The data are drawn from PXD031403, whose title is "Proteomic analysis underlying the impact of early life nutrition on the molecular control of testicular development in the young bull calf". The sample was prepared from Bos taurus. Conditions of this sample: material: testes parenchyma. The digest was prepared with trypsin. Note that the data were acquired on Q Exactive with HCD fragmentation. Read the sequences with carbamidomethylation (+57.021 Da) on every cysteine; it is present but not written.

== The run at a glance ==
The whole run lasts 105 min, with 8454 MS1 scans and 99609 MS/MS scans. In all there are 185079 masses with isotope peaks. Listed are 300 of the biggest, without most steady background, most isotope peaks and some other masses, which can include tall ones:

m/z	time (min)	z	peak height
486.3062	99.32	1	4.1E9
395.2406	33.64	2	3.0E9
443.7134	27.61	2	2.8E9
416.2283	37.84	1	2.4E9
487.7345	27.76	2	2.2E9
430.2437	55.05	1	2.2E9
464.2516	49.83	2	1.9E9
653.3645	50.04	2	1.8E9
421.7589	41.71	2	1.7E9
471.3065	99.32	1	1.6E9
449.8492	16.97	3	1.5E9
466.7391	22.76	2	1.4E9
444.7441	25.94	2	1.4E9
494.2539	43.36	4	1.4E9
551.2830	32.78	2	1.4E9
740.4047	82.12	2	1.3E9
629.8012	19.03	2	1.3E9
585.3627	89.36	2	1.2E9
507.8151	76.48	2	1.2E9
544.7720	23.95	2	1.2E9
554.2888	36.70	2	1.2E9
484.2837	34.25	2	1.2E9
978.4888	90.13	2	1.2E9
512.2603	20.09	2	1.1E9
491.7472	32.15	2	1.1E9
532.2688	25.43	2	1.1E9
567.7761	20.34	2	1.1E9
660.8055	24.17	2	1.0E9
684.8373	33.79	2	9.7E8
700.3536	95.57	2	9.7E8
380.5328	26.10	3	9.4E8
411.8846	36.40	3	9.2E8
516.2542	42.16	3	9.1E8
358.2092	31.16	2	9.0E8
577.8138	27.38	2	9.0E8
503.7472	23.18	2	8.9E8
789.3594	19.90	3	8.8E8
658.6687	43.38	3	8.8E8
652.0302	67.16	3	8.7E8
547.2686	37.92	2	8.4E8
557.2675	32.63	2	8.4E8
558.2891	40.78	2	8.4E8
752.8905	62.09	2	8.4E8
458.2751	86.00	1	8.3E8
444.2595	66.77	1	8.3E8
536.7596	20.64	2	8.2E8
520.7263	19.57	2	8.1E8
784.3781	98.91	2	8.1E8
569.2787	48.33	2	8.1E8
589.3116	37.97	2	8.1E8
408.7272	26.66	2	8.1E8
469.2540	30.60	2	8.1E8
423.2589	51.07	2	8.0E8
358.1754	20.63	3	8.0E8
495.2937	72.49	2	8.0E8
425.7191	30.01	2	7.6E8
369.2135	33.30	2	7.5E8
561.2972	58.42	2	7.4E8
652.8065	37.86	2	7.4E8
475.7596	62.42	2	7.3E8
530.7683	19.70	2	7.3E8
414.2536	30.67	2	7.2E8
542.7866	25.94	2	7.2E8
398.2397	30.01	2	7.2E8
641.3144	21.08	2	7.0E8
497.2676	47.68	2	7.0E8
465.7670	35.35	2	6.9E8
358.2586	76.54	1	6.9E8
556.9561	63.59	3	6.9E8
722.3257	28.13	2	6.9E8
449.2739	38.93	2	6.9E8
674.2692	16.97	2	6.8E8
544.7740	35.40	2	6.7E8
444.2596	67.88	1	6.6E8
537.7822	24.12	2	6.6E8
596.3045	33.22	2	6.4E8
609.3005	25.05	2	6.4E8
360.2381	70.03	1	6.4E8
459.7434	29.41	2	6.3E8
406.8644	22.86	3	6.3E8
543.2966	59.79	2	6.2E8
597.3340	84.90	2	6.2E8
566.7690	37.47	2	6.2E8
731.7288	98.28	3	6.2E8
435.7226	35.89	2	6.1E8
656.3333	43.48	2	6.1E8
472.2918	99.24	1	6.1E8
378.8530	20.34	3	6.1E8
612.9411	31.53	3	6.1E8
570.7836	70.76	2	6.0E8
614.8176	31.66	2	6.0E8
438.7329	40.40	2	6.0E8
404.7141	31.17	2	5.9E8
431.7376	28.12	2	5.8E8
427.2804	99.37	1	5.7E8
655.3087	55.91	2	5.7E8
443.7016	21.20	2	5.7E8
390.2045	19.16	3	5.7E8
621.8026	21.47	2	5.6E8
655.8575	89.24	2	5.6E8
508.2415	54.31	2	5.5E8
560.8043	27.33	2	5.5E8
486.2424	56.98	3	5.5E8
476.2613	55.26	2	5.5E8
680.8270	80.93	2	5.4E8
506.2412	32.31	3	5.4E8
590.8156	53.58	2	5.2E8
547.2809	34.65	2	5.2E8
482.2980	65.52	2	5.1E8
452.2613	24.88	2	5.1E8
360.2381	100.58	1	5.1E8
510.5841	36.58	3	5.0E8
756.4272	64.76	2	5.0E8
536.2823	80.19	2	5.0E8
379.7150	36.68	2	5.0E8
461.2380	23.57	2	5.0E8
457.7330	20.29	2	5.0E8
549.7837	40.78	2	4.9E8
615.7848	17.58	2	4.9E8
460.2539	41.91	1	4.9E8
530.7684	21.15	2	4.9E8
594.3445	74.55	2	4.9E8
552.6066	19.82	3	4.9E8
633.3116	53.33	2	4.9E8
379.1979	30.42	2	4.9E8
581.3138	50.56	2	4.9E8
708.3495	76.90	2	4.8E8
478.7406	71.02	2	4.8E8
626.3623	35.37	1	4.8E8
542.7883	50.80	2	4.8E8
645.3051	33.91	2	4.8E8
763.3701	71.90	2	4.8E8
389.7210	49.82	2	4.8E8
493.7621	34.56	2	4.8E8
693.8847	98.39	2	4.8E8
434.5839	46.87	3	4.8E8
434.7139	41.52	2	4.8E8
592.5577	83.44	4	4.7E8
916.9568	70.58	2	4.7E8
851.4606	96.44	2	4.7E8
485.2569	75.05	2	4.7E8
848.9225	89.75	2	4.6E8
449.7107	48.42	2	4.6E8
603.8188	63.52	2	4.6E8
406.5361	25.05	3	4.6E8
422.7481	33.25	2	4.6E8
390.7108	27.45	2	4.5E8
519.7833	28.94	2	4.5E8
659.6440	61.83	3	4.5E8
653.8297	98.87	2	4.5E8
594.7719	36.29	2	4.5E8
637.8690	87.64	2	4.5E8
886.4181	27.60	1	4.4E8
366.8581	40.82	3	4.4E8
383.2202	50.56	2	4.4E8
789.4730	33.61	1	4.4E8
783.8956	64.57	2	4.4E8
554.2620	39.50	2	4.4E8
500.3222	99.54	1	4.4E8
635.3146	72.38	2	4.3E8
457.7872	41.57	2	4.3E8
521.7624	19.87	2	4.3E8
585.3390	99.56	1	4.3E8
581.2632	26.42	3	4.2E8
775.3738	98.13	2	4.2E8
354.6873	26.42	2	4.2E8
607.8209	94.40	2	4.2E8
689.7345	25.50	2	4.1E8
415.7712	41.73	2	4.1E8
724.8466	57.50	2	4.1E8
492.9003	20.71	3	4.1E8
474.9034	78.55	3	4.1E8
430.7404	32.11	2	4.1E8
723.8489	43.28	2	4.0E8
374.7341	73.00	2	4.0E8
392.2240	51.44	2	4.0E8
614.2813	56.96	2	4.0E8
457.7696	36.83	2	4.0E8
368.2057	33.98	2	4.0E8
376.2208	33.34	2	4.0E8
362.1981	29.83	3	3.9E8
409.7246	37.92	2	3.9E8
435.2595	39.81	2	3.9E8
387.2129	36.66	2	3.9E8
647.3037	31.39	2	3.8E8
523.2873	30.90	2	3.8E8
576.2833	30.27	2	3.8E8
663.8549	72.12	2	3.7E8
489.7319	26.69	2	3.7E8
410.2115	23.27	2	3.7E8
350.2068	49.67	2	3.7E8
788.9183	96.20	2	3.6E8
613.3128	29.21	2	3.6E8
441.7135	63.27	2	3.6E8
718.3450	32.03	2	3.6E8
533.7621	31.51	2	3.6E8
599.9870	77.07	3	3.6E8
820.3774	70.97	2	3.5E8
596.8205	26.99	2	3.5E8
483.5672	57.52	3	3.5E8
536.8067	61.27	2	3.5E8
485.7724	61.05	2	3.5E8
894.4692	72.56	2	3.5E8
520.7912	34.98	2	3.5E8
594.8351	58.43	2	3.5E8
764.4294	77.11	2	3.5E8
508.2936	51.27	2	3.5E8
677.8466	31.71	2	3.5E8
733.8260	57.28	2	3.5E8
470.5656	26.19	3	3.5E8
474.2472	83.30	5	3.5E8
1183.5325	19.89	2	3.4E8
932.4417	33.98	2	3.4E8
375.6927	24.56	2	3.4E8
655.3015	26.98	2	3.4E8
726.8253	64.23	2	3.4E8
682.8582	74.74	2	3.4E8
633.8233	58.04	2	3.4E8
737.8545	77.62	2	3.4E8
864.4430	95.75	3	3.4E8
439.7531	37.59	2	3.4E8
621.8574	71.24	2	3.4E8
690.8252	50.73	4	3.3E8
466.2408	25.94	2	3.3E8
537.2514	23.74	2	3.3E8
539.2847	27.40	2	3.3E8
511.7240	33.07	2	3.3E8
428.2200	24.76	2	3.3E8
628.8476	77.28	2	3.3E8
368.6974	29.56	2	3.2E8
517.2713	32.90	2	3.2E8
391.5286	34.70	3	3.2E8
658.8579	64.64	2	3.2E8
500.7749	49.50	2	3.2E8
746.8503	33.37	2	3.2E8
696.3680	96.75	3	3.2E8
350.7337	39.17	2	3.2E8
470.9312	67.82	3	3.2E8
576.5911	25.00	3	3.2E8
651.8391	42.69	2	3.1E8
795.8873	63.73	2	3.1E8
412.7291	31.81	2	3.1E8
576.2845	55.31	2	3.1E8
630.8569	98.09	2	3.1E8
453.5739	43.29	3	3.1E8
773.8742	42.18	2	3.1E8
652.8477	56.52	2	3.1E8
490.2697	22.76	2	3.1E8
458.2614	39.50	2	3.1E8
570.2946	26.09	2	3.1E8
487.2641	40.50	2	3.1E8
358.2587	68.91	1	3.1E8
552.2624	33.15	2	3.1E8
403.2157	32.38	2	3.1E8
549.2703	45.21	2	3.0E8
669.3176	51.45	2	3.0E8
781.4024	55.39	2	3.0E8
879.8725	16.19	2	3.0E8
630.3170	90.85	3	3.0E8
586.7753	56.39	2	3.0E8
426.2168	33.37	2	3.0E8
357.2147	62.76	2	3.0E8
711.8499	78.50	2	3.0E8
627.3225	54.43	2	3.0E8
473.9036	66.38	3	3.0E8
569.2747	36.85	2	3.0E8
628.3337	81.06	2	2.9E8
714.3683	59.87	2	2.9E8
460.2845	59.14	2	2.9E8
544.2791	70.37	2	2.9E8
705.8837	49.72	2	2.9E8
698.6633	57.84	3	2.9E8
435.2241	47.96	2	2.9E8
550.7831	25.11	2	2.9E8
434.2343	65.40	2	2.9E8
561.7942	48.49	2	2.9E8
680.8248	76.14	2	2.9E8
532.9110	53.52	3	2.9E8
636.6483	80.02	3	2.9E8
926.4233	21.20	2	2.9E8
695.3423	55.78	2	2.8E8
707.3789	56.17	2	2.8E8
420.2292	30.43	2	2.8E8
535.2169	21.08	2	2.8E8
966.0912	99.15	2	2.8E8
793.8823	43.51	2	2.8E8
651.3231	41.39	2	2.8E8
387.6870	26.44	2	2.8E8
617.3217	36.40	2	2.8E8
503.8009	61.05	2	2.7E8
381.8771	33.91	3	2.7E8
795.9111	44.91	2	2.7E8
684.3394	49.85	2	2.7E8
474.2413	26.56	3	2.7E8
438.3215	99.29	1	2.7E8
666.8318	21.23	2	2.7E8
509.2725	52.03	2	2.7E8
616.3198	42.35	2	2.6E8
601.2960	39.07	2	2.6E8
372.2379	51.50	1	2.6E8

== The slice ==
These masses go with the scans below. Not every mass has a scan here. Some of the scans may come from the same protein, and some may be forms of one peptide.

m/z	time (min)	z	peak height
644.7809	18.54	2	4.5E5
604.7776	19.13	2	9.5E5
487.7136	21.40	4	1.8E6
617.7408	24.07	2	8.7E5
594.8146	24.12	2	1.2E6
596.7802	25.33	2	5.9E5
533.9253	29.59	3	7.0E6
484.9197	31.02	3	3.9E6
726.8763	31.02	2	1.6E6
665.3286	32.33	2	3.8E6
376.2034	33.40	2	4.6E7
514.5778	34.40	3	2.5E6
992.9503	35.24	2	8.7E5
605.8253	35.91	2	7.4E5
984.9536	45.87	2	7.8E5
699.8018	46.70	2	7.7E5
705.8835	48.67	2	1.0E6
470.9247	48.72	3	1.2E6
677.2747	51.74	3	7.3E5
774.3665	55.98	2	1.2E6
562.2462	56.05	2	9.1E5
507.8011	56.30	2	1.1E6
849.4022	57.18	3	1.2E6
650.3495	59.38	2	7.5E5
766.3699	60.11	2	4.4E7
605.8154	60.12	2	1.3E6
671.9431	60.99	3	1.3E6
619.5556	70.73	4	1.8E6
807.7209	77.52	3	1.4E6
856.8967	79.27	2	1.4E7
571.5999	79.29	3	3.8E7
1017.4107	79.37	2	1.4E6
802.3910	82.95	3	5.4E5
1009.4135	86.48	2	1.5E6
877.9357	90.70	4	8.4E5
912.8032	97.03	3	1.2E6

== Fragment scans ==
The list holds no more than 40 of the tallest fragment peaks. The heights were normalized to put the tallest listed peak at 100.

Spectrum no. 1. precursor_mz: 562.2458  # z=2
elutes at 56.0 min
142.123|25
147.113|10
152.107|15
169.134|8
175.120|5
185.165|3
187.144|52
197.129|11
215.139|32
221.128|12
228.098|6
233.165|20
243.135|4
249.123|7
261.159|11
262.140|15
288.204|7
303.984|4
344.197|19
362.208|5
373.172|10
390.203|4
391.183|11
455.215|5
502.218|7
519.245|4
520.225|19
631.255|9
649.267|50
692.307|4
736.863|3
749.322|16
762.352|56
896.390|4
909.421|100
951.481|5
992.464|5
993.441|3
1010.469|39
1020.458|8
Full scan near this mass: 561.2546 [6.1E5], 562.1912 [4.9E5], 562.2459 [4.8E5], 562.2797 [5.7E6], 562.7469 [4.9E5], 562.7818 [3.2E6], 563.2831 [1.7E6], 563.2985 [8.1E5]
Annotation: 175.120 is y1 +R, 288.204 is y2 +L, 692.307 is y5 +CED, 749.322 is y6 +G, 896.390 is y7 +F, 228.098 is b2 +[Acetyl]-AN
ID: [Acetyl]-ANFGCEDLR, 90%
Further peaks fit a co-eluting peptide: LTFLEEEDK, 2+, precursor 562.28. Ions: 147.113 is y1, 215.139 is b2, 262.140 is y2, 362.208 is b3, 391.183 is y3, 520.225 is y4, 649.267 is y5, 762.352 is y6, 909.421 is y7, 1010.469 is y8

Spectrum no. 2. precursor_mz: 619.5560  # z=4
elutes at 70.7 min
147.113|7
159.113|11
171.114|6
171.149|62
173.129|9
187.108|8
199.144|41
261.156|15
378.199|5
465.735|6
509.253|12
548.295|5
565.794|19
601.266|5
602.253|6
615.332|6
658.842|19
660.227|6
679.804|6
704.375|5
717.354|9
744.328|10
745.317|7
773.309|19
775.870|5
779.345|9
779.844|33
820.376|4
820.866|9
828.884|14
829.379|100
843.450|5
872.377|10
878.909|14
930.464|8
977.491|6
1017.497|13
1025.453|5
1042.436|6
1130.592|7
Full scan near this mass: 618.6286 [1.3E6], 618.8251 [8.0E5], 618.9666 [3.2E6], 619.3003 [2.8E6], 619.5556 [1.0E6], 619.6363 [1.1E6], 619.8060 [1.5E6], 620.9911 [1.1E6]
Annotation: 147.113 is y1 +K, 378.199 is y4 +SGS, 930.464 is y10, 465.735 is y10(2+), 1017.497 is y11 +S, 509.253 is y11(2+), 565.794 is y12(2+) +L, 615.332 is y13(2+) +V, 658.842 is y14(2+) +S, 660.227 is b5, 773.309 is b6 +I, 872.377 is b7 +V, 745.317 is a6
ID: YEHDDIVSTVSVLSSGTHAVSGSK, 90%

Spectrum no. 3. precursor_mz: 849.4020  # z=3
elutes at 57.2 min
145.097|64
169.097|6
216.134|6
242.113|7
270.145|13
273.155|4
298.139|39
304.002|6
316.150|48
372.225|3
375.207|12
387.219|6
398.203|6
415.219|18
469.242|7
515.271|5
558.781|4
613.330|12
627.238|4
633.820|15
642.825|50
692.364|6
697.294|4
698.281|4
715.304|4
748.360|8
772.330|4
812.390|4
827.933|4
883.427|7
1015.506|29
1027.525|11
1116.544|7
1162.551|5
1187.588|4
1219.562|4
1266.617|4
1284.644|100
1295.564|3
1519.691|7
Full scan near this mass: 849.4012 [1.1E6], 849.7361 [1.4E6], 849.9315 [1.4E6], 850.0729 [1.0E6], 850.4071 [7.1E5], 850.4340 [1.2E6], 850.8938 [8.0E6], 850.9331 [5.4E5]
Annotation: no assignments
ID: not identified

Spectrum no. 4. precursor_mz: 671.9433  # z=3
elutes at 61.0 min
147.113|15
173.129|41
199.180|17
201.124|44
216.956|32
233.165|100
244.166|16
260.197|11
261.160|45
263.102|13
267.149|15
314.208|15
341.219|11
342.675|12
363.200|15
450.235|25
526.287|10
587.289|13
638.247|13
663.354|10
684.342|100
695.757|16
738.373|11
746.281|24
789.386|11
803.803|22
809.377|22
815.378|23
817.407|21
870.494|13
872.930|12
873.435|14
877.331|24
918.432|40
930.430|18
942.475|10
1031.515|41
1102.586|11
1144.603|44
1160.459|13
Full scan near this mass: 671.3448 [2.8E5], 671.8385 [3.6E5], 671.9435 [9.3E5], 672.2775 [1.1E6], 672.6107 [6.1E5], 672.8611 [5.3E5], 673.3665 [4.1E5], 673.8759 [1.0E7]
Annotation: 363.200 is y3 +TSR, 450.235 is y4 +S, 587.289 is y5 +H, 684.342 is y6 +P, 342.675 is y6(2+), 815.378 is y7 +M, 1160.459 is y10 +DDD, 638.247 is y11(2+) +D, 695.757 is y12(2+) +D, 746.281 is y13(2+) +T, 803.803 is y14(2+) +D, 877.331 is y15(2+) +F, 261.160 is b2 +IF, 233.165 is a2, 263.102 is internal FD
ID: IFFDTDDDDDMPHSTSR, 99%
Further peaks fit a co-eluting peptide: TVIIEQSWGSPK, 2+, precursor 672.86. Ions: 147.113 is y1, 201.124 is b2, 244.166 is y2, 314.208 is b3, 789.386 is y7, 918.432 is y8, 1031.515 is y9, 1144.603 is y10

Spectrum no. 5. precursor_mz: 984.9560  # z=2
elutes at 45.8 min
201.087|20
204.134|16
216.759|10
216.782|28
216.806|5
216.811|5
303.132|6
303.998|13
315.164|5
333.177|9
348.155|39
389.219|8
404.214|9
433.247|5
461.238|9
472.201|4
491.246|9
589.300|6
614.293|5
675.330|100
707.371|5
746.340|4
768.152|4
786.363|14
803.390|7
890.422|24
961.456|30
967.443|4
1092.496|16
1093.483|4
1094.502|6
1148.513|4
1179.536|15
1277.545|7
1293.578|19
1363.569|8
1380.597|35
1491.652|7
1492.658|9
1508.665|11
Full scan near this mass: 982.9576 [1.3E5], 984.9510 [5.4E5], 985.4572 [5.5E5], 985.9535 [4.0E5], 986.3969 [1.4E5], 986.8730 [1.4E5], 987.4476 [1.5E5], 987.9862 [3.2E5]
Annotation: 204.134 is y2 +GK, 333.177 is y3 +E, 404.214 is y4 +A, 491.246 is y5 +S, 675.330 is y7 +PS, 803.390 is y8 +Q, 890.422 is y9 +S, 961.456 is y10 +A, 1092.496 is y11 +M, 1179.536 is y12 +S, 1293.578 is y13 +N, 1380.597 is y14 +S, 1508.665 is y15 +Q, 201.087 is b2 +AE, 348.155 is b3 +F, 461.238 is b4 +L, 589.300 is b5 +Q, 315.164 is y3-18, 786.363 is y8-17, 1363.569 is y14-17, 1491.652 is y15-17, 1148.513 is b11-18, 1277.545 is b12-17, 433.247 is a4, 389.219 is internal FLQ, 472.201 is internal PSSAE, 1492.658 is y15-17 M+1
ID: AEFLQSNSMASQPSSAEGK, 99%

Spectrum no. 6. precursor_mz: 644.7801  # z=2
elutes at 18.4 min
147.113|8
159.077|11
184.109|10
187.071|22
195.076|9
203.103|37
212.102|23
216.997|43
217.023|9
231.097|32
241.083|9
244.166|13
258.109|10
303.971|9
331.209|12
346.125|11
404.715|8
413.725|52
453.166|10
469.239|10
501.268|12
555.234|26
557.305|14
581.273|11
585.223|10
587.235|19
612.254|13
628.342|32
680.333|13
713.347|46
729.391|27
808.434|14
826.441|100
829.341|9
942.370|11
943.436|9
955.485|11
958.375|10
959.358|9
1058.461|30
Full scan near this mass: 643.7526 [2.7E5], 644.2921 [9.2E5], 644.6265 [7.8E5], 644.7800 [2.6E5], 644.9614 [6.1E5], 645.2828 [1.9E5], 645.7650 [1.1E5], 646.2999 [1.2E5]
Annotation: 147.113 is y1 +K, 244.166 is y2 +P, 501.268 is y5 +AGE, 713.347 is y7 +PD, 943.436 is y9 +TE, 1058.461 is y10 +D, 231.097 is b2 +TE, 346.125 is b3 +D, 203.103 is a2, 258.109 is internal AGE
ID: TEDTEPDAGEPK, 99%

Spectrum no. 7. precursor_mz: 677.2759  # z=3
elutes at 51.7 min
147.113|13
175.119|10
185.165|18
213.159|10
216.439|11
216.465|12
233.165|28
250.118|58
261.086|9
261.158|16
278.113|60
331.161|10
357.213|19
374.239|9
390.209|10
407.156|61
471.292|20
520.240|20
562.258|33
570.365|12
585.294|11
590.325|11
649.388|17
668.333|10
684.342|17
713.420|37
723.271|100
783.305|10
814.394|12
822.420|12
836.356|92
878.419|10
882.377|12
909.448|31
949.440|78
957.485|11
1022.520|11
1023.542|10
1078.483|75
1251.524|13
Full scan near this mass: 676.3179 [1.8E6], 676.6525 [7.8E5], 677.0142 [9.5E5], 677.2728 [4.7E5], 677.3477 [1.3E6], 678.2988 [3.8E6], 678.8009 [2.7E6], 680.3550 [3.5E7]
Annotation: 175.119 is y1 +R, 684.342 is y6, 261.158 is b2 +IF, 836.356 is b7-18, 233.165 is a2
ID: IFFDTDDDDDM[Oxidation]PHSTSR, 60%

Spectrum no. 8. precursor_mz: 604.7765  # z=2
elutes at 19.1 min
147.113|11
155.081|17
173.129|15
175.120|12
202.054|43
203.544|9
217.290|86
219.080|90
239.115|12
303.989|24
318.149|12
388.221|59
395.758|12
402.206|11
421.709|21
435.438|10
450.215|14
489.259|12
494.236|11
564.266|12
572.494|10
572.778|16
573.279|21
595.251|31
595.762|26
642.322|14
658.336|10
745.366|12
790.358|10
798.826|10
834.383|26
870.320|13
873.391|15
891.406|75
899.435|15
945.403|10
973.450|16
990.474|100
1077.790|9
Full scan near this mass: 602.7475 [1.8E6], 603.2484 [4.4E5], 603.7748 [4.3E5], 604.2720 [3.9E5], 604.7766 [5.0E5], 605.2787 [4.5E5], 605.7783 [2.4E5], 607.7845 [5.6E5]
Annotation: 147.113 is y1 +K, 388.221 is y4 +PGS, 834.383 is y8, 891.406 is y9 +G, 990.474 is y10 +V, 219.080 is b2 +AM[Oxidation], 318.149 is b3 +V, 873.391 is y9-18, 973.450 is y10-17, 155.081 is b2-64, 572.778 is p-64(2+), 573.279 is p-64(2+) M+1
ID: AM[Oxidation]VGTEDTPGSK, 99%

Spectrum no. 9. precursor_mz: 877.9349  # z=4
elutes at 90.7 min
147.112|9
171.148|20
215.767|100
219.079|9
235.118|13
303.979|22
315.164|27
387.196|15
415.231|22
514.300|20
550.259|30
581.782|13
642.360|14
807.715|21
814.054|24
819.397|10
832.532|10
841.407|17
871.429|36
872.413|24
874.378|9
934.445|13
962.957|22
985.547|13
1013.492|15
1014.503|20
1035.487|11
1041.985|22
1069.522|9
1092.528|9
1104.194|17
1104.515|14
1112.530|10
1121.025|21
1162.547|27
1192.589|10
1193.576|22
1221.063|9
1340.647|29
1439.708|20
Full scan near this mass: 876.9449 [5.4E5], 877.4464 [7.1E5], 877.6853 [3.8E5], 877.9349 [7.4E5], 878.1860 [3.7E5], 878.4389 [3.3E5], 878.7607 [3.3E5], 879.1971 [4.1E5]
Annotation: 1162.547 is y9, 581.782 is y9(2+), 841.407 is y14(2+), 934.445 is y16(2+) +GE, 962.957 is y17(2+) +G, 1013.492 is y18(2+) +T, 1041.985 is y19(2+) +G, 1092.528 is y20(2+) +T, 1121.025 is y21(2+) +G, 1112.530 is y21-17(2+), 171.148 is a2, 415.231 is internal PGFI, 514.300 is internal PGFIV, 642.360 is internal PGFIVQ
ID: VVPGFIVQGGDPTGTGTGGESIYGVPFKDEFHSR isolated at M+1, 60%

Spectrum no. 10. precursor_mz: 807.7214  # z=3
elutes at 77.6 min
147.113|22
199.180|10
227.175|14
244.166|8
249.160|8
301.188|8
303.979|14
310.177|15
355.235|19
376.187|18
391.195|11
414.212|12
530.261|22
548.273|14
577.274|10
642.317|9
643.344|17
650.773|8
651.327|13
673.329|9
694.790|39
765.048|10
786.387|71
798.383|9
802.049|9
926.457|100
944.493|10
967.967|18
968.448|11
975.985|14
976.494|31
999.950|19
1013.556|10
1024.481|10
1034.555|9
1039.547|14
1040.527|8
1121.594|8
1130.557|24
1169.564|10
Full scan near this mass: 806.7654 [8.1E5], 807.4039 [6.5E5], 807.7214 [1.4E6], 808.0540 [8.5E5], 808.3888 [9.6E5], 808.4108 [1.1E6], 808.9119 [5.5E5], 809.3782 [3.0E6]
Annotation: 147.113 is y1 +K, 310.177 is y2 +Y, 650.773 is y10(2+), 1024.481 is y16(2+), 1034.555 is b8, 1121.594 is b9 +S, 999.950 is b16(2+), 798.383 is y13-18(2+), 786.387 is p-64(3+), 802.049 is p-17(3+)
ID: M[Oxidation]IIYRDLISHDEM[Oxidation]FSDIYK, 90%

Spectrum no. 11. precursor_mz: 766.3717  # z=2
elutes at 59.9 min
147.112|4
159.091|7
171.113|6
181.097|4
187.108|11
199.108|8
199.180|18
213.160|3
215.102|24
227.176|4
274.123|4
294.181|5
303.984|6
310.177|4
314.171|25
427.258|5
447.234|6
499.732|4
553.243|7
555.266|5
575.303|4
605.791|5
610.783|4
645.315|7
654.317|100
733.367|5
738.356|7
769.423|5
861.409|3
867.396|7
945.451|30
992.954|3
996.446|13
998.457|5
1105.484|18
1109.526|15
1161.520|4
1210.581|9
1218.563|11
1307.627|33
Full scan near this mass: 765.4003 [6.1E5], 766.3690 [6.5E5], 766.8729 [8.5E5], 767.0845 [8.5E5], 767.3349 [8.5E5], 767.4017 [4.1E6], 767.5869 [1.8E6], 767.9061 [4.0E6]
Annotation: 147.112 is y1 +K, 575.303 is y5, 733.367 is y7 +AS, 945.451 is y9 +PD, 1105.484 is y10 +C, 553.243 is y10(2+), 1218.563 is y11 +I, 215.102 is b2 +DV, 314.171 is b3 +V, 427.258 is b4 +I, 645.315 is y6-17, 187.108 is a2
ID: DVVICPDASLEDAK, 99%

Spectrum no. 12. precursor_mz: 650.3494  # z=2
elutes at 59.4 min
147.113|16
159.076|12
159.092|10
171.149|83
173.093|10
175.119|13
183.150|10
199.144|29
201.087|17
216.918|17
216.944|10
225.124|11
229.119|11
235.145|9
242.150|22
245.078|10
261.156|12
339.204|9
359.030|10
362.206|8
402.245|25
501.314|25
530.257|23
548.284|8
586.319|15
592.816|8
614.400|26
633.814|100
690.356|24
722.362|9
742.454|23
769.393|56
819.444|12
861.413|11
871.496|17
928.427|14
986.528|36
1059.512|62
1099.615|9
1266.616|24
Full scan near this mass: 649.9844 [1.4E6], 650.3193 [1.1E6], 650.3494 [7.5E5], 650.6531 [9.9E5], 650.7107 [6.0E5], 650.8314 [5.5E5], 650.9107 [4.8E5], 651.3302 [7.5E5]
Annotation: 175.119 is y1 +R, 402.245 is y3 +QV, 501.314 is y4 +V, 614.400 is y5 +L, 742.454 is y6 +Q, 871.496 is y7 +E, 986.528 is y8 +D, 1099.615 is y9 +L, 201.087 is b2 +EA, 173.093 is a2
ID: EALDEQLVQVR, 99%

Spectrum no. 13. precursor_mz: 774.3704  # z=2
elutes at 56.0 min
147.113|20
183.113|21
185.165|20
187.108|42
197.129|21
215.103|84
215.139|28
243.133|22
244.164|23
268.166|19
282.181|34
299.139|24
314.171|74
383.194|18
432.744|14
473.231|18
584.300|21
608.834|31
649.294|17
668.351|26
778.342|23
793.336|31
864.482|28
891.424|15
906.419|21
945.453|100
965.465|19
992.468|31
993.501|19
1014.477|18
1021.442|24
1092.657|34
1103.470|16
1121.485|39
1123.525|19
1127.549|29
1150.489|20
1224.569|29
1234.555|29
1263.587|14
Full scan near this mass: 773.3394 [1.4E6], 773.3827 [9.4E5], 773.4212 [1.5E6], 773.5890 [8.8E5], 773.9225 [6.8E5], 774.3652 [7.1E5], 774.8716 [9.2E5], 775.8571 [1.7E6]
Annotation: 147.113 is y1 +K, 1121.485 is y10, 1234.555 is y11 +I, 215.103 is b2 +DV, 314.171 is b3 +V, 1103.470 is y10-18, 187.108 is a2
ID: DVVICP[Oxidation]DASLEDAK, 25%

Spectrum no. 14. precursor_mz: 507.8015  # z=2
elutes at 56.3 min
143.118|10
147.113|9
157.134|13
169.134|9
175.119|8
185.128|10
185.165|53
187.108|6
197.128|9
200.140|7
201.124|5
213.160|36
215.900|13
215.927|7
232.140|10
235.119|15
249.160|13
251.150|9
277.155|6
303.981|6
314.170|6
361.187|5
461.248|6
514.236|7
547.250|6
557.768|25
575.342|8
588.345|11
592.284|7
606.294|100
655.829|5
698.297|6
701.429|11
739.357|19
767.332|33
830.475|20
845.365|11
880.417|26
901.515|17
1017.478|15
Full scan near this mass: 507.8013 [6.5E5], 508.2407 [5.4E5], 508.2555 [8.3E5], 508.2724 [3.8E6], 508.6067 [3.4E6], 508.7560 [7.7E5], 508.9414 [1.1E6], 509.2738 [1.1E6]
Annotation: 175.119 is y1 +R, 588.345 is y5, 701.429 is y6 +L, 830.475 is y7 +E, 901.515 is y8 +A, 185.128 is b2 +IA, 314.170 is b3 +E, 157.134 is a2
ID: IAELNSVIR, 90% or IAELVKGER, 5%
Different peptides fit this precursor.
Further peaks fit a co-eluting peptide: IVVPPHLGYGEEGR, 3+, precursor 508.27. Ions: 213.160 is b2, 232.140 is y2, 547.250 is y5, 767.332 is y7, 880.417 is y8, 1017.478 is y9

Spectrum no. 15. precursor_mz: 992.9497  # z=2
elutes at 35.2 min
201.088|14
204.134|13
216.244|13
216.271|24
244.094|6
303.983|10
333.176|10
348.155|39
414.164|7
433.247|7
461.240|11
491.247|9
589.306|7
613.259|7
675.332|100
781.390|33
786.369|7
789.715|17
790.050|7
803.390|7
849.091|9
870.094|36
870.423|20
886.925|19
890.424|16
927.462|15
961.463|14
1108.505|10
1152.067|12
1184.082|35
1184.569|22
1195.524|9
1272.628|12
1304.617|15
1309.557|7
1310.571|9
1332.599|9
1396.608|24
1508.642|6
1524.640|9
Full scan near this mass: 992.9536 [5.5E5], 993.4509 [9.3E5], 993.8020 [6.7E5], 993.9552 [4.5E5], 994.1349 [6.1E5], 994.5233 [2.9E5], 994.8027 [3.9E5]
Relative to scan 5, this peptide measures about 15.99 Da heavier. Recurring here: scan 5's b5, y2, y3, y5, y7, y8, y9 and y10. Shifted by that mass: that scan's y11 to 1108.505, y12 to 1195.524, y13 to 1309.557, y14 to 1396.608.
Annotation: 204.134 is y2 +GK, 333.176 is y3 +E, 491.247 is y5 +SA, 675.332 is y7 +PS, 803.390 is y8 +Q, 890.424 is y9 +S, 961.463 is y10 +A, 1108.505 is y11 +M[Oxidation], 1195.524 is y12 +S, 1309.557 is y13 +N, 1396.608 is y14 +S, 201.088 is b2 +AE, 348.155 is b3 +F, 461.240 is b4 +L, 589.306 is b5 +Q, 1310.571 is b12, 786.369 is y8-17, 1332.599 is y14-64, 433.247 is a4
ID: AEFLQSNSM[Oxidation]ASQPSSAEGK, 99%

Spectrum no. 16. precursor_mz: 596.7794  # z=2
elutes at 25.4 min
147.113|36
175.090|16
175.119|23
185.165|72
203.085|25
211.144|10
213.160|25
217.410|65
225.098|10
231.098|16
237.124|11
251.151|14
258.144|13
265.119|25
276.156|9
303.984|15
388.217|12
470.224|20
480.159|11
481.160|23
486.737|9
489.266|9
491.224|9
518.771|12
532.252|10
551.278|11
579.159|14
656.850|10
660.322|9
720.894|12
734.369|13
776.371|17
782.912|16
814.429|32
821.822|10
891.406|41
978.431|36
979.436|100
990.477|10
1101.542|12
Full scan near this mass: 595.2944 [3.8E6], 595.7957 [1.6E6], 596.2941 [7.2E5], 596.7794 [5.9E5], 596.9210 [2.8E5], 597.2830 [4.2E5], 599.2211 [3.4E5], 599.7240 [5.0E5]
Relative to scan 8, the neutral mass is about 15.99 Da lighter. Shared peaks include that scan's y1, y4, y9 and y10. Moved by the same mass: scan 8's b2 to 203.085.
Annotation: 147.113 is y1 +K, 388.217 is y4 +PGS, 489.266 is y5 +T, 891.406 is y9, 990.477 is y10 +V, 203.085 is b2 +AM, 486.737 is y10-18(2+), 175.090 is a2
ID: AMVGTEDTPGSK, 90%

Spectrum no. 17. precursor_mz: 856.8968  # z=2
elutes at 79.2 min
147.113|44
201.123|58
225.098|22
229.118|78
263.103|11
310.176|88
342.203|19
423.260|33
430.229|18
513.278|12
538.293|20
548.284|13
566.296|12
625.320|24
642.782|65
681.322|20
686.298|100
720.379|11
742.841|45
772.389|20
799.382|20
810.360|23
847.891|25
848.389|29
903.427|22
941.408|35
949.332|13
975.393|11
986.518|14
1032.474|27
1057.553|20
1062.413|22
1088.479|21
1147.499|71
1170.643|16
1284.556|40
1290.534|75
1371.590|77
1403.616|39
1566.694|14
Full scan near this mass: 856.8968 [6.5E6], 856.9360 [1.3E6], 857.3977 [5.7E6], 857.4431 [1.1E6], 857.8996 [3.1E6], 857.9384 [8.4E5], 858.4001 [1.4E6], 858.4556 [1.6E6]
Annotation: 147.113 is y1 +K, 310.176 is y2 +Y, 423.260 is y3 +I, 538.293 is y4 +D, 625.320 is y5 +S, 772.389 is y6 +F, 903.427 is y7 +M, 1032.474 is y8 +E, 1147.499 is y9 +D, 1284.556 is y10 +H, 642.782 is y10(2+), 1371.590 is y11 +S, 686.298 is y11(2+), 742.841 is y12(2+) +I, 799.382 is y13(2+) +L, 229.118 is b2 +DL, 342.203 is b3 +I, 566.296 is b5 +SH, 681.322 is b6 +D, 810.360 is b7 +E, 941.408 is b8 +M, 1088.479 is b9 +F, 1290.534 is b11 +SD, 1403.616 is b12 +I, 1566.694 is b13 +Y, 548.284 is b5-18, 201.123 is a2, 847.891 is p-18(2+), 848.389 is p-17(2+), 225.098 is internal SH
ID: DLISHDEMFSDIYK, 99%

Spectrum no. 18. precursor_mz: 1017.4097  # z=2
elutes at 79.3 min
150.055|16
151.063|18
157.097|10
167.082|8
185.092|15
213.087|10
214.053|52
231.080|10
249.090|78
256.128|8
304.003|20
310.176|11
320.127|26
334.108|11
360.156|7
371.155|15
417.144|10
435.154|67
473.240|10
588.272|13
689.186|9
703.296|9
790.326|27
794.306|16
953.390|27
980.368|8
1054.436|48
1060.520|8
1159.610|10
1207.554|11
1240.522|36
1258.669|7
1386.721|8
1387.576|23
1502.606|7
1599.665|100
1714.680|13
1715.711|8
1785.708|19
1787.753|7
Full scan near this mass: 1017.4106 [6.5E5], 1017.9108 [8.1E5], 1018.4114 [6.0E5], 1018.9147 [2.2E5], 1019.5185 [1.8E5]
Annotation: 310.176 is y2 +YK, 473.240 is y3 +Y, 588.272 is y4 +D, 703.296 is y5 +D, 790.326 is y6 +S, 953.390 is y7 +Y, 1054.436 is y8 +T, 1240.522 is y9 +W, 1387.576 is y10 +F, 1502.606 is y11 +D, 1599.665 is y12 +P, 1714.680 is y13 +D, 1785.708 is y14 +A, 249.090 is b2 +TM[Oxidation], 320.127 is b3 +A, 435.154 is b4 +D, 794.306 is b7 +PDF, 980.368 is b8 +W, 185.092 is b2-64, 231.080 is b2-18, 256.128 is b3-64, 371.155 is b4-64, 417.144 is b4-18, 213.087 is internal DP, 334.108 is internal M[Oxidation]AD, 360.156 is internal PDF
ID: TM[Oxidation]ADPDFWTYSDDYYK, 99%

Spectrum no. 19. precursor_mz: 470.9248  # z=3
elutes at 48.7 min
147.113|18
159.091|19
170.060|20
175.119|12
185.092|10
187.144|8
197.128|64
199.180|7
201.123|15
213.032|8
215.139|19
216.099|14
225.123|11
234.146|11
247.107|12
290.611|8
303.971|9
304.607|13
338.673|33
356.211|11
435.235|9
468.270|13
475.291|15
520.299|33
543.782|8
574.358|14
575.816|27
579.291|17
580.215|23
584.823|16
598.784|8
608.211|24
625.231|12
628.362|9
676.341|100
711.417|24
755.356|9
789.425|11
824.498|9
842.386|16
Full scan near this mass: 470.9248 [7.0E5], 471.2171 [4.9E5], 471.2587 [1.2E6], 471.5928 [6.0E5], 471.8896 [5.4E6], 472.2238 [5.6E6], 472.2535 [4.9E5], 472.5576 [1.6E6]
Annotation: 147.113 is y1 +K, 234.146 is y2 +S, 475.291 is y4 +LQ, 574.358 is y5 +V, 711.417 is y6 +H, 356.211 is y6(2+), 824.498 is y7 +L, 520.299 is y9(2+) +SQ, 584.823 is y10(2+) +E, 468.270 is y8-17(2+), 575.816 is y10-18(2+), 225.123 is b2-18, 215.139 is a2
ID: ELESQLHVLQSK, 99%
Further peaks fit a co-eluting peptide: WGDEHIPGSPYR, 3+, precursor 471.89. Ions: 175.119 is y1, 435.235 is y3, 579.291 is y5, 676.341 is y6, 789.425 is y7

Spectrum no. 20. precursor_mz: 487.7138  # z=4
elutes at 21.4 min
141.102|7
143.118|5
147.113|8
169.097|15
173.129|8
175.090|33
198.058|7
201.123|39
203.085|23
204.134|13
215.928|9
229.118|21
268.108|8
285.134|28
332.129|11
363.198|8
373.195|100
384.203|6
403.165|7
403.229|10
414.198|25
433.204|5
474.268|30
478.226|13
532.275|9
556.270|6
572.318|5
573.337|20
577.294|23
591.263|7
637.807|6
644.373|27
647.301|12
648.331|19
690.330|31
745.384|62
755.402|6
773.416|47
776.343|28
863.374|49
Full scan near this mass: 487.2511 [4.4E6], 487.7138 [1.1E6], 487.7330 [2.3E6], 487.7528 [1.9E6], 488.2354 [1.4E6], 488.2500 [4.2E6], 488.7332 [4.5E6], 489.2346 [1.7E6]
Annotation: 147.113 is y1 +K, 556.270 is y9(2+), 637.807 is y10(2+) +Y
ID: M[Oxidation]MNGSHYSYSENRVEK, 30% or MM[Oxidation]NGSHYSYSENRVEK, 30%
These differ only in where the modification sits.

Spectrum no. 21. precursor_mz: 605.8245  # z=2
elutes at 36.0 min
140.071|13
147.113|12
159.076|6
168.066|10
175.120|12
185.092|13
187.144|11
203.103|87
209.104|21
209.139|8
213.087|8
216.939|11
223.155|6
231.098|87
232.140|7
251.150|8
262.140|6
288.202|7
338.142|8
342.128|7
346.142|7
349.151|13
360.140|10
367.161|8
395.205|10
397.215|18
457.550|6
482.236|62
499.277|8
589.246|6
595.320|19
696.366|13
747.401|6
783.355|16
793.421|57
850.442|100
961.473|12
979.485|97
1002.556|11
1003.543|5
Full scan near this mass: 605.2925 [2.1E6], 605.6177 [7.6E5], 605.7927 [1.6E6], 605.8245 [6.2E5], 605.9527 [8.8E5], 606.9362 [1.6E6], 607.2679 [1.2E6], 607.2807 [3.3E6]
Annotation: 147.113 is y1 +K, 1002.556 is y9, 209.104 is b2 +AH, 338.142 is b3 +E
ID: AHEQALAELTK, 90%

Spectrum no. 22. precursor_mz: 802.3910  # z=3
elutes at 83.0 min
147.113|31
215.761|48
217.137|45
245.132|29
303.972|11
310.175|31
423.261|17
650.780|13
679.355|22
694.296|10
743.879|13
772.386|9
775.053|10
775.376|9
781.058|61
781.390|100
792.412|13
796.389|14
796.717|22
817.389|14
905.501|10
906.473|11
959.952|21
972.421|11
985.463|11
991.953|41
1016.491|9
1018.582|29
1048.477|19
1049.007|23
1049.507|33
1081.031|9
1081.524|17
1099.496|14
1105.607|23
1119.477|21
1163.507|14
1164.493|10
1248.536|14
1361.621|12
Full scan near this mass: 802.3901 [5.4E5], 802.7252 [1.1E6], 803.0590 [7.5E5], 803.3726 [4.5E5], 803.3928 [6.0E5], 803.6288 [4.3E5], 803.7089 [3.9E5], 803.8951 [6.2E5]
Compared with scan 10, the neutral mass is about 15.99 Da lighter. Recurring here: that scan's y1, y2 and y10(2+). Shifted by that mass, divided by the ion's charge: that scan's b8 to 1018.582, b9 to 1105.607, b16(2+) to 991.953.
Annotation: 147.113 is y1 +K, 310.175 is y2 +Y, 423.261 is y3 +I, 772.386 is y6 +FSD, 1048.477 is y8 +EM[Oxidation], 1163.507 is y9 +D, 650.780 is y10(2+) +H, 694.296 is y11(2+) +S, 1081.031 is y17(2+), 245.132 is b2 +MI, 792.412 is b6, 905.501 is b7 +L, 1018.582 is b8 +I, 1105.607 is b9 +S, 679.355 is b11(2+) +HD, 743.879 is b12(2+) +E, 817.389 is b13(2+) +M[Oxidation], 991.953 is b16(2+) +FSD, 1099.496 is y9-64, 775.376 is b6-17, 217.137 is a2, 781.058 is p-64(3+), 796.389 is p-18(3+), 796.717 is p-17(3+), 781.390 is p-64(3+) M+1, 1081.524 is y17(2+) M+1
ID: MIIYRDLISHDEM[Oxidation]FSDIYK, 99%

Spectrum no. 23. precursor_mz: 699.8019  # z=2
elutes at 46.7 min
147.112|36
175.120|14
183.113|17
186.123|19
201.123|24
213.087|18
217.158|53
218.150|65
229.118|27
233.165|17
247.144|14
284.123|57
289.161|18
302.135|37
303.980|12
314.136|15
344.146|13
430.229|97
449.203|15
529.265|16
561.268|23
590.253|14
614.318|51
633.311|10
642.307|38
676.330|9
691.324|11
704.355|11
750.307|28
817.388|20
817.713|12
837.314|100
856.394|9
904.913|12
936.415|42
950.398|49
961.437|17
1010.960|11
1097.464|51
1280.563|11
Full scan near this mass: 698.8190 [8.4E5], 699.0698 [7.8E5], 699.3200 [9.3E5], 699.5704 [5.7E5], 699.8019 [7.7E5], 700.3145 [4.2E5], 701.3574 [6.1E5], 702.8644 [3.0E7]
Annotation: 175.120 is y1 +R, 289.161 is y2 +N, 590.253 is y5 +GED, 837.314 is y7 +SC, 950.398 is y8 +L, 1097.464 is y9 +F, 302.135 is b3 +DSV, 449.203 is b4 +F, 284.123 is b3-18
ID: DSVFLSCGEDNR, 99%

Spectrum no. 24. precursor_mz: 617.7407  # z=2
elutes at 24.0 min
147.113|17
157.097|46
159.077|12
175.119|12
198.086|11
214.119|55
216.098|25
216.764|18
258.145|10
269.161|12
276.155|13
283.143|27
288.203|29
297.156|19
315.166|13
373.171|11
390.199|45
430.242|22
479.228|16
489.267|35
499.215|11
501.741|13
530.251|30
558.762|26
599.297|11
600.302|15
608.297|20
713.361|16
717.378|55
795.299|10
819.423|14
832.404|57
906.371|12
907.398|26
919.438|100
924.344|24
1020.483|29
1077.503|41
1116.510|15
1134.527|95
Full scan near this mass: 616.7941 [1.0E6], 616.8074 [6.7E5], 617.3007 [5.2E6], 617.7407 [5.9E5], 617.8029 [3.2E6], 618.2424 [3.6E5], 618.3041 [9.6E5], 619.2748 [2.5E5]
Annotation: 147.113 is y1 +K, 795.299 is y7, 924.344 is y8 +E, 283.143 is a2
ID: YFEEDSDSDK, 90%
Further peaks fit a co-eluting peptide: VGGTSDVEVNEK, 2+, precursor 617.30. Ions: 157.097 is b2, 214.119 is b3, 276.155 is y2, 315.166 is b4, 390.199 is y3, 489.267 is y4, 717.378 is y6, 832.404 is y7, 919.438 is y8, 1020.483 is y9, 1077.503 is y10, 1134.527 is y11

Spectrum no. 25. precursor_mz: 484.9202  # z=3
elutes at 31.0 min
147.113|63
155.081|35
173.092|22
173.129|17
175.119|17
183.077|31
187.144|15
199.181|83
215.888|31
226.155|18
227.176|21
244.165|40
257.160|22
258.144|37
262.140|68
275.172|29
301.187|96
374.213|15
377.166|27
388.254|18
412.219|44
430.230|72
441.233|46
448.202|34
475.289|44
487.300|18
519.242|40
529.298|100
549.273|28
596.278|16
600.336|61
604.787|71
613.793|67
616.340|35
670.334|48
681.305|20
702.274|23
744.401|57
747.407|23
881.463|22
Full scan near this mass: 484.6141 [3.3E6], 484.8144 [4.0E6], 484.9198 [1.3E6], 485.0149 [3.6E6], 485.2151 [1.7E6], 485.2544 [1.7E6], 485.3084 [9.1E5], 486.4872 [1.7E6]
Annotation: 175.119 is y1 +R, 374.213 is y3 +QA, 487.300 is y4 +L, 616.340 is y5 +E, 744.401 is y6 +Q, 881.463 is y7 +H, 441.233 is y7(2+), 549.273 is y9(2+) +SE, 613.793 is y10(2+) +E, 670.334 is y11(2+) +L, 227.176 is b2 +LL, 604.787 is y10-18(2+), 199.181 is a2
ID: LLESEHQELQAR, 99%

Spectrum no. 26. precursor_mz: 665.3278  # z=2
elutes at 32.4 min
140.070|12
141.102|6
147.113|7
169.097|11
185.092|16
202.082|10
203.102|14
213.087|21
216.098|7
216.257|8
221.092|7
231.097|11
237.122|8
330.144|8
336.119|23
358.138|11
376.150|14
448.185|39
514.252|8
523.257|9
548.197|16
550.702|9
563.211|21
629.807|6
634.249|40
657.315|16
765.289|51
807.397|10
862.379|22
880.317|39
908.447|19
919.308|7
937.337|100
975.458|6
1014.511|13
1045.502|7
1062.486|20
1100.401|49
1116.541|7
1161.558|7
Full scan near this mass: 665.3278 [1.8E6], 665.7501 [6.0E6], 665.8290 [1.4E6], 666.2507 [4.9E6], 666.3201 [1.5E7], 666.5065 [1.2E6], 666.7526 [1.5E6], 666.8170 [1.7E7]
Annotation: 147.113 is y1 +K, 862.379 is y8, 975.458 is y9 +I, 1062.486 is y10 +S, 1161.558 is y11 +V, 629.807 is y12(2+) +P, 169.097 is b2 +AP, 141.102 is a2
ID: APVSICGGENTPK, 90%

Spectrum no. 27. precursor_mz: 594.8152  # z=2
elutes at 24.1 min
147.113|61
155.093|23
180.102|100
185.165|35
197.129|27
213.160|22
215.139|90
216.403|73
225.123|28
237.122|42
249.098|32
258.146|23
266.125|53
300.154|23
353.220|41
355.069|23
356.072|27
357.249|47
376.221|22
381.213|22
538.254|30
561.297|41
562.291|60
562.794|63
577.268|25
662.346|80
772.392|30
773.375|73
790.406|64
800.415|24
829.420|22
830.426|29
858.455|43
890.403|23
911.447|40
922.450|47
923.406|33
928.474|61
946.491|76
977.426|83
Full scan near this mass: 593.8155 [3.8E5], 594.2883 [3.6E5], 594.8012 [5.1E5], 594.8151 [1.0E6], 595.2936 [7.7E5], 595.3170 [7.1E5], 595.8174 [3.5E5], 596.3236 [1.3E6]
Annotation: 147.113 is y1 +K, 376.221 is y3 +TQ, 561.297 is y5 +GQ, 662.346 is y6 +T, 790.406 is y7 +Q, 946.491 is y9 +GV, 300.154 is b3 +ELG, 258.146 is y2-17, 772.392 is y7-18, 773.375 is y7-17, 928.474 is y9-18, 225.123 is b2-18, 381.213 is b4-18, 215.139 is a2
ID: ELGVQTGQTQK, 99%

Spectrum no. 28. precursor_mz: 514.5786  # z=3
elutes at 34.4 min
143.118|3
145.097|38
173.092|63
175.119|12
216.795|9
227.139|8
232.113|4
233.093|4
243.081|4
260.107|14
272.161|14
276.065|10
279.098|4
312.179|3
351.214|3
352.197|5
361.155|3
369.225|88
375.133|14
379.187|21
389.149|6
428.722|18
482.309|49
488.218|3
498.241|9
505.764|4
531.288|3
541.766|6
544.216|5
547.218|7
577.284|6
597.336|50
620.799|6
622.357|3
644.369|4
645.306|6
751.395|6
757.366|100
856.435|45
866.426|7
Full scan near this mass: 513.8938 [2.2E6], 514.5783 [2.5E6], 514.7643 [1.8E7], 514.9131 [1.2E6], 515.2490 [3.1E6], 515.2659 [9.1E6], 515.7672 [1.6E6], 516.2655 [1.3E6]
Annotation: 175.119 is y1 +R, 531.288 is y5, 644.369 is y6 +L, 541.766 is y10(2+), 577.284 is y11(2+) +A, 620.799 is y12(2+) +S
ID: ETASADEGHLDGLAR, 90%
Further peaks fit a co-eluting peptide: TAVCDIPPR, 2+, precursor 514.76. Ions: 173.092 is b2, 272.161 is b3, 369.225 is y3, 482.309 is y4, 547.218 is b5, 597.336 is y5, 757.366 is y6, 856.435 is y7

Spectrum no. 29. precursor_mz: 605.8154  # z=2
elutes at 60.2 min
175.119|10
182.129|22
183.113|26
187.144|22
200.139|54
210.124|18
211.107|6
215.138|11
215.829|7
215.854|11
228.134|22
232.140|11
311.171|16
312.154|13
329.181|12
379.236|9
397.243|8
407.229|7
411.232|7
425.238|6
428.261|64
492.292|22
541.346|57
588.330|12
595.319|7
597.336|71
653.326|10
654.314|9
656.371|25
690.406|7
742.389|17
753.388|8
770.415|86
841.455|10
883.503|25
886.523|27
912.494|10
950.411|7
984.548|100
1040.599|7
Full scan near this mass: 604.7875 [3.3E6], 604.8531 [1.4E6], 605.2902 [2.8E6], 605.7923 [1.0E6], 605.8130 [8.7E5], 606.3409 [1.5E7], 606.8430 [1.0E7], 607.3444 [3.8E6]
Annotation: 175.119 is y1 +R, 595.319 is y5, 742.389 is y6 +F, 841.455 is y7 +V, 912.494 is y8 +A
ID: NPSAVFYSVAR, 90%
Further peaks fit a co-eluting peptide: QVTINDLPVGR, 2+, precursor 606.34. Ions: 228.134 is b2, 232.140 is y2, 329.181 is b3, 428.261 is y4, 541.346 is y5, 656.371 is y6, 770.415 is y7, 883.503 is y8, 984.548 is y9

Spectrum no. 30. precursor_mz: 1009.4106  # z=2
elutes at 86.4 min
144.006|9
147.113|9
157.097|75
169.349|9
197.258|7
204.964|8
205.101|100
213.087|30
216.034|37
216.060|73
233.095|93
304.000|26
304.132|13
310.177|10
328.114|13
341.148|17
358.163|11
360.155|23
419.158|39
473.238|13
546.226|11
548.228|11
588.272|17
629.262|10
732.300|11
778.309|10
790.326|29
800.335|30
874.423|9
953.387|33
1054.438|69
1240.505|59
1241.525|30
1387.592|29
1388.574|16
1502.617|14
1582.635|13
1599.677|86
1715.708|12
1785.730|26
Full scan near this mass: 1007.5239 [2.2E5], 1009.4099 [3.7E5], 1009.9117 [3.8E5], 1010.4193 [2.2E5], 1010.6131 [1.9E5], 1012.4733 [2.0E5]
Relative to scan 18, the neutral mass is about 16.00 Da lighter. Recurring here: that scan's y6, y7, y8, y9, y10, y11, y12 and y14. Moved by the same mass: that scan's b2 to 233.095, b3 to 304.132, b4 to 419.158, b7 to 778.309.
Annotation: 147.113 is y1 +K, 310.177 is y2 +Y, 473.238 is y3 +Y, 588.272 is y4 +D, 790.326 is y6 +SD, 953.387 is y7 +Y, 1054.438 is y8 +T, 1240.505 is y9 +W, 1387.592 is y10 +F, 1502.617 is y11 +D, 1599.677 is y12 +P, 800.335 is y12(2+), 1785.730 is y14 +AD, 233.095 is b2 +TM, 304.132 is b3 +A, 419.158 is b4 +D, 778.309 is b7 +PDF, 1582.635 is y12-17, 205.101 is a2, 213.087 is internal DP, 328.114 is internal DPD, 360.155 is internal PDF
ID: TMADPDFWTYSDDYYK, 99%

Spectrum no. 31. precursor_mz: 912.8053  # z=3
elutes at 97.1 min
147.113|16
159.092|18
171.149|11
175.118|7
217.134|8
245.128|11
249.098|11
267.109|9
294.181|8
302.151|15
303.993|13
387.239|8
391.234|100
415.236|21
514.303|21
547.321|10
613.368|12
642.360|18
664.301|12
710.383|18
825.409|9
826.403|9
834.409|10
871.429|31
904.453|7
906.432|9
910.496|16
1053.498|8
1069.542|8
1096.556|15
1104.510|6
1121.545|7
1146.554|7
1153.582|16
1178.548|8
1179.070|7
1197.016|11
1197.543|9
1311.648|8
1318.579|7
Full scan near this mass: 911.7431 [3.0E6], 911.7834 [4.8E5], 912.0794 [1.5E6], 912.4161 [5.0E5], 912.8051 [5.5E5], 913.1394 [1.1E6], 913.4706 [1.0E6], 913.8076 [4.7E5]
Annotation: 147.113 is y1 +K, 294.181 is y2 +F, 391.234 is y3 +P, 547.321 is y5 +GV, 710.383 is y6 +Y, 910.496 is y8 +SI, 1096.556 is y10 +GE, 1153.582 is y11 +G, 1311.648 is y13 +GT, 834.409 is y17(2+), 613.368 is b6, 825.409 is y17-18(2+), 1053.498 is y22-18(2+), 171.149 is a2, 217.134 is internal PF-28, 245.128 is internal PF, 302.151 is internal PGF, 642.360 is internal PGFIVQ
ID: VVPGFIVQGGDPTGTGTGGESIYGVPFK, 90%

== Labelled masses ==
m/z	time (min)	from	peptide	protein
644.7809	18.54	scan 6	TEDTEPDAGEPK	CREBBP
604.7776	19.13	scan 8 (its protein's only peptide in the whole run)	AM[Oxidation]VGTEDTPGSK	SLCO2B1 (rests on one peptide)
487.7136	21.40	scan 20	M[Oxidation]MNGSHYSYSENRVEK (only a guess)	PARK7, if the peptide is right
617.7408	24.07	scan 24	YFEEDSDSDK	PJA1
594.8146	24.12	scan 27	ELGVQTGQTQK	JAKMIP1
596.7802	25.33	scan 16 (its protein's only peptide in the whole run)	AMVGTEDTPGSK	SLCO2B1 (rests on one peptide)
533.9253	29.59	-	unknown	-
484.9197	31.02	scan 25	LLESEHQELQAR	TRAF3IP3
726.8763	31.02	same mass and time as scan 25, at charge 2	LLESEHQELQAR	TRAF3IP3
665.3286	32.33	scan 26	APVSICGGENTPK	PJA1
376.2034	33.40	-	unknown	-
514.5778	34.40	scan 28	ETASADEGHLDGLAR	PJA1
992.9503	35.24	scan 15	AEFLQSNSM[Oxidation]ASQPSSAEGK	PJA1
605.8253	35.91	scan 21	AHEQALAELTK	SKIC2
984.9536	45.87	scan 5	AEFLQSNSMASQPSSAEGK	PJA1
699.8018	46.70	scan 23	DSVFLSCGEDNR	WDR77
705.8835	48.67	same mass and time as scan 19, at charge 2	ELESQLHVLQSK	TRAF3IP3
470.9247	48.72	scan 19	ELESQLHVLQSK	TRAF3IP3
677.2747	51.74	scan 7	IFFDTDDDDDM[Oxidation]PHSTSR (uncertain)	PJA1, if the peptide is right
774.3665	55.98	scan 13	DVVICP[Oxidation]DASLEDAK (only a guess)	PARK7, if the peptide is right
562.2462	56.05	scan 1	[Acetyl]-ANFGCEDLR	GGCT
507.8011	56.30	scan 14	IAELNSVIR	JAKMIP1
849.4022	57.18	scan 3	unknown	-
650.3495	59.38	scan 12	EALDEQLVQVR	JAKMIP1
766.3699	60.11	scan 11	DVVICPDASLEDAK	PARK7
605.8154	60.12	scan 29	NPSAVFYSVAR	GGCT
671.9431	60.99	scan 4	IFFDTDDDDDMPHSTSR	PJA1
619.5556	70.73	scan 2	YEHDDIVSTVSVLSSGTHAVSGSK	WDR77
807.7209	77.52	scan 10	M[Oxidation]IIYRDLISHDEM[Oxidation]FSDIYK	TPT1
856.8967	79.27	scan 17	DLISHDEMFSDIYK	TPT1
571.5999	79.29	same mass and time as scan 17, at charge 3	DLISHDEMFSDIYK	TPT1
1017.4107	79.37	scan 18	TM[Oxidation]ADPDFWTYSDDYYK	PJA1
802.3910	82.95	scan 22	MIIYRDLISHDEM[Oxidation]FSDIYK	TPT1
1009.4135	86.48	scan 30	TMADPDFWTYSDDYYK	PJA1
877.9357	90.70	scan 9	VVPGFIVQGGDPTGTGTGGESIYGVPFKDEFHSR isolated at M+1 (uncertain)	CWC27, if the peptide is right
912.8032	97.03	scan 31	VVPGFIVQGGDPTGTGTGGESIYGVPFK	CWC27

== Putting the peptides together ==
- Scans 1 and 29: 2 peptides of Gamma-glutamylcyclotransferase (GGCT, Q32LE4). These scans cover residues 2-10 and 35-45 of its 188 residues.
- Scans 2 and 23: 2 peptides of Methylosome protein WDR77 (WDR77, Q5E9I7). These scans cover residues 122-145 and 180-191 of its 342 residues.
- Scans 4, 5, 15, 18, 24, 26, 28 and 30: 6 peptides of RING-type E3 ubiquitin transferase (PJA1, Q0V7P2). These scans cover residues 140-158, 182-194, 218-234, 237-251 and 289-314 of its 573 residues. Scan 7 may belong here too.
- Scans 10, 17 and 22: 2 peptides of Translationally-controlled tumor protein (TPT1, Q5E984). These scans cover residues 1-19 of its 172 residues.
- Scans 12, 14 and 27: 3 peptides of Janus kinase and microtubule-interacting protein 1 (JAKMIP1, A6QR54). These scans cover residues 225-235, 241-251 and 294-302 of its 626 residues.
- Scans 19 and 25: 2 peptides of TRAF3 interacting protein 3 (TRAF3IP3, F6RMH4). These scans cover residues 452-463 and 480-491 of its 666 residues.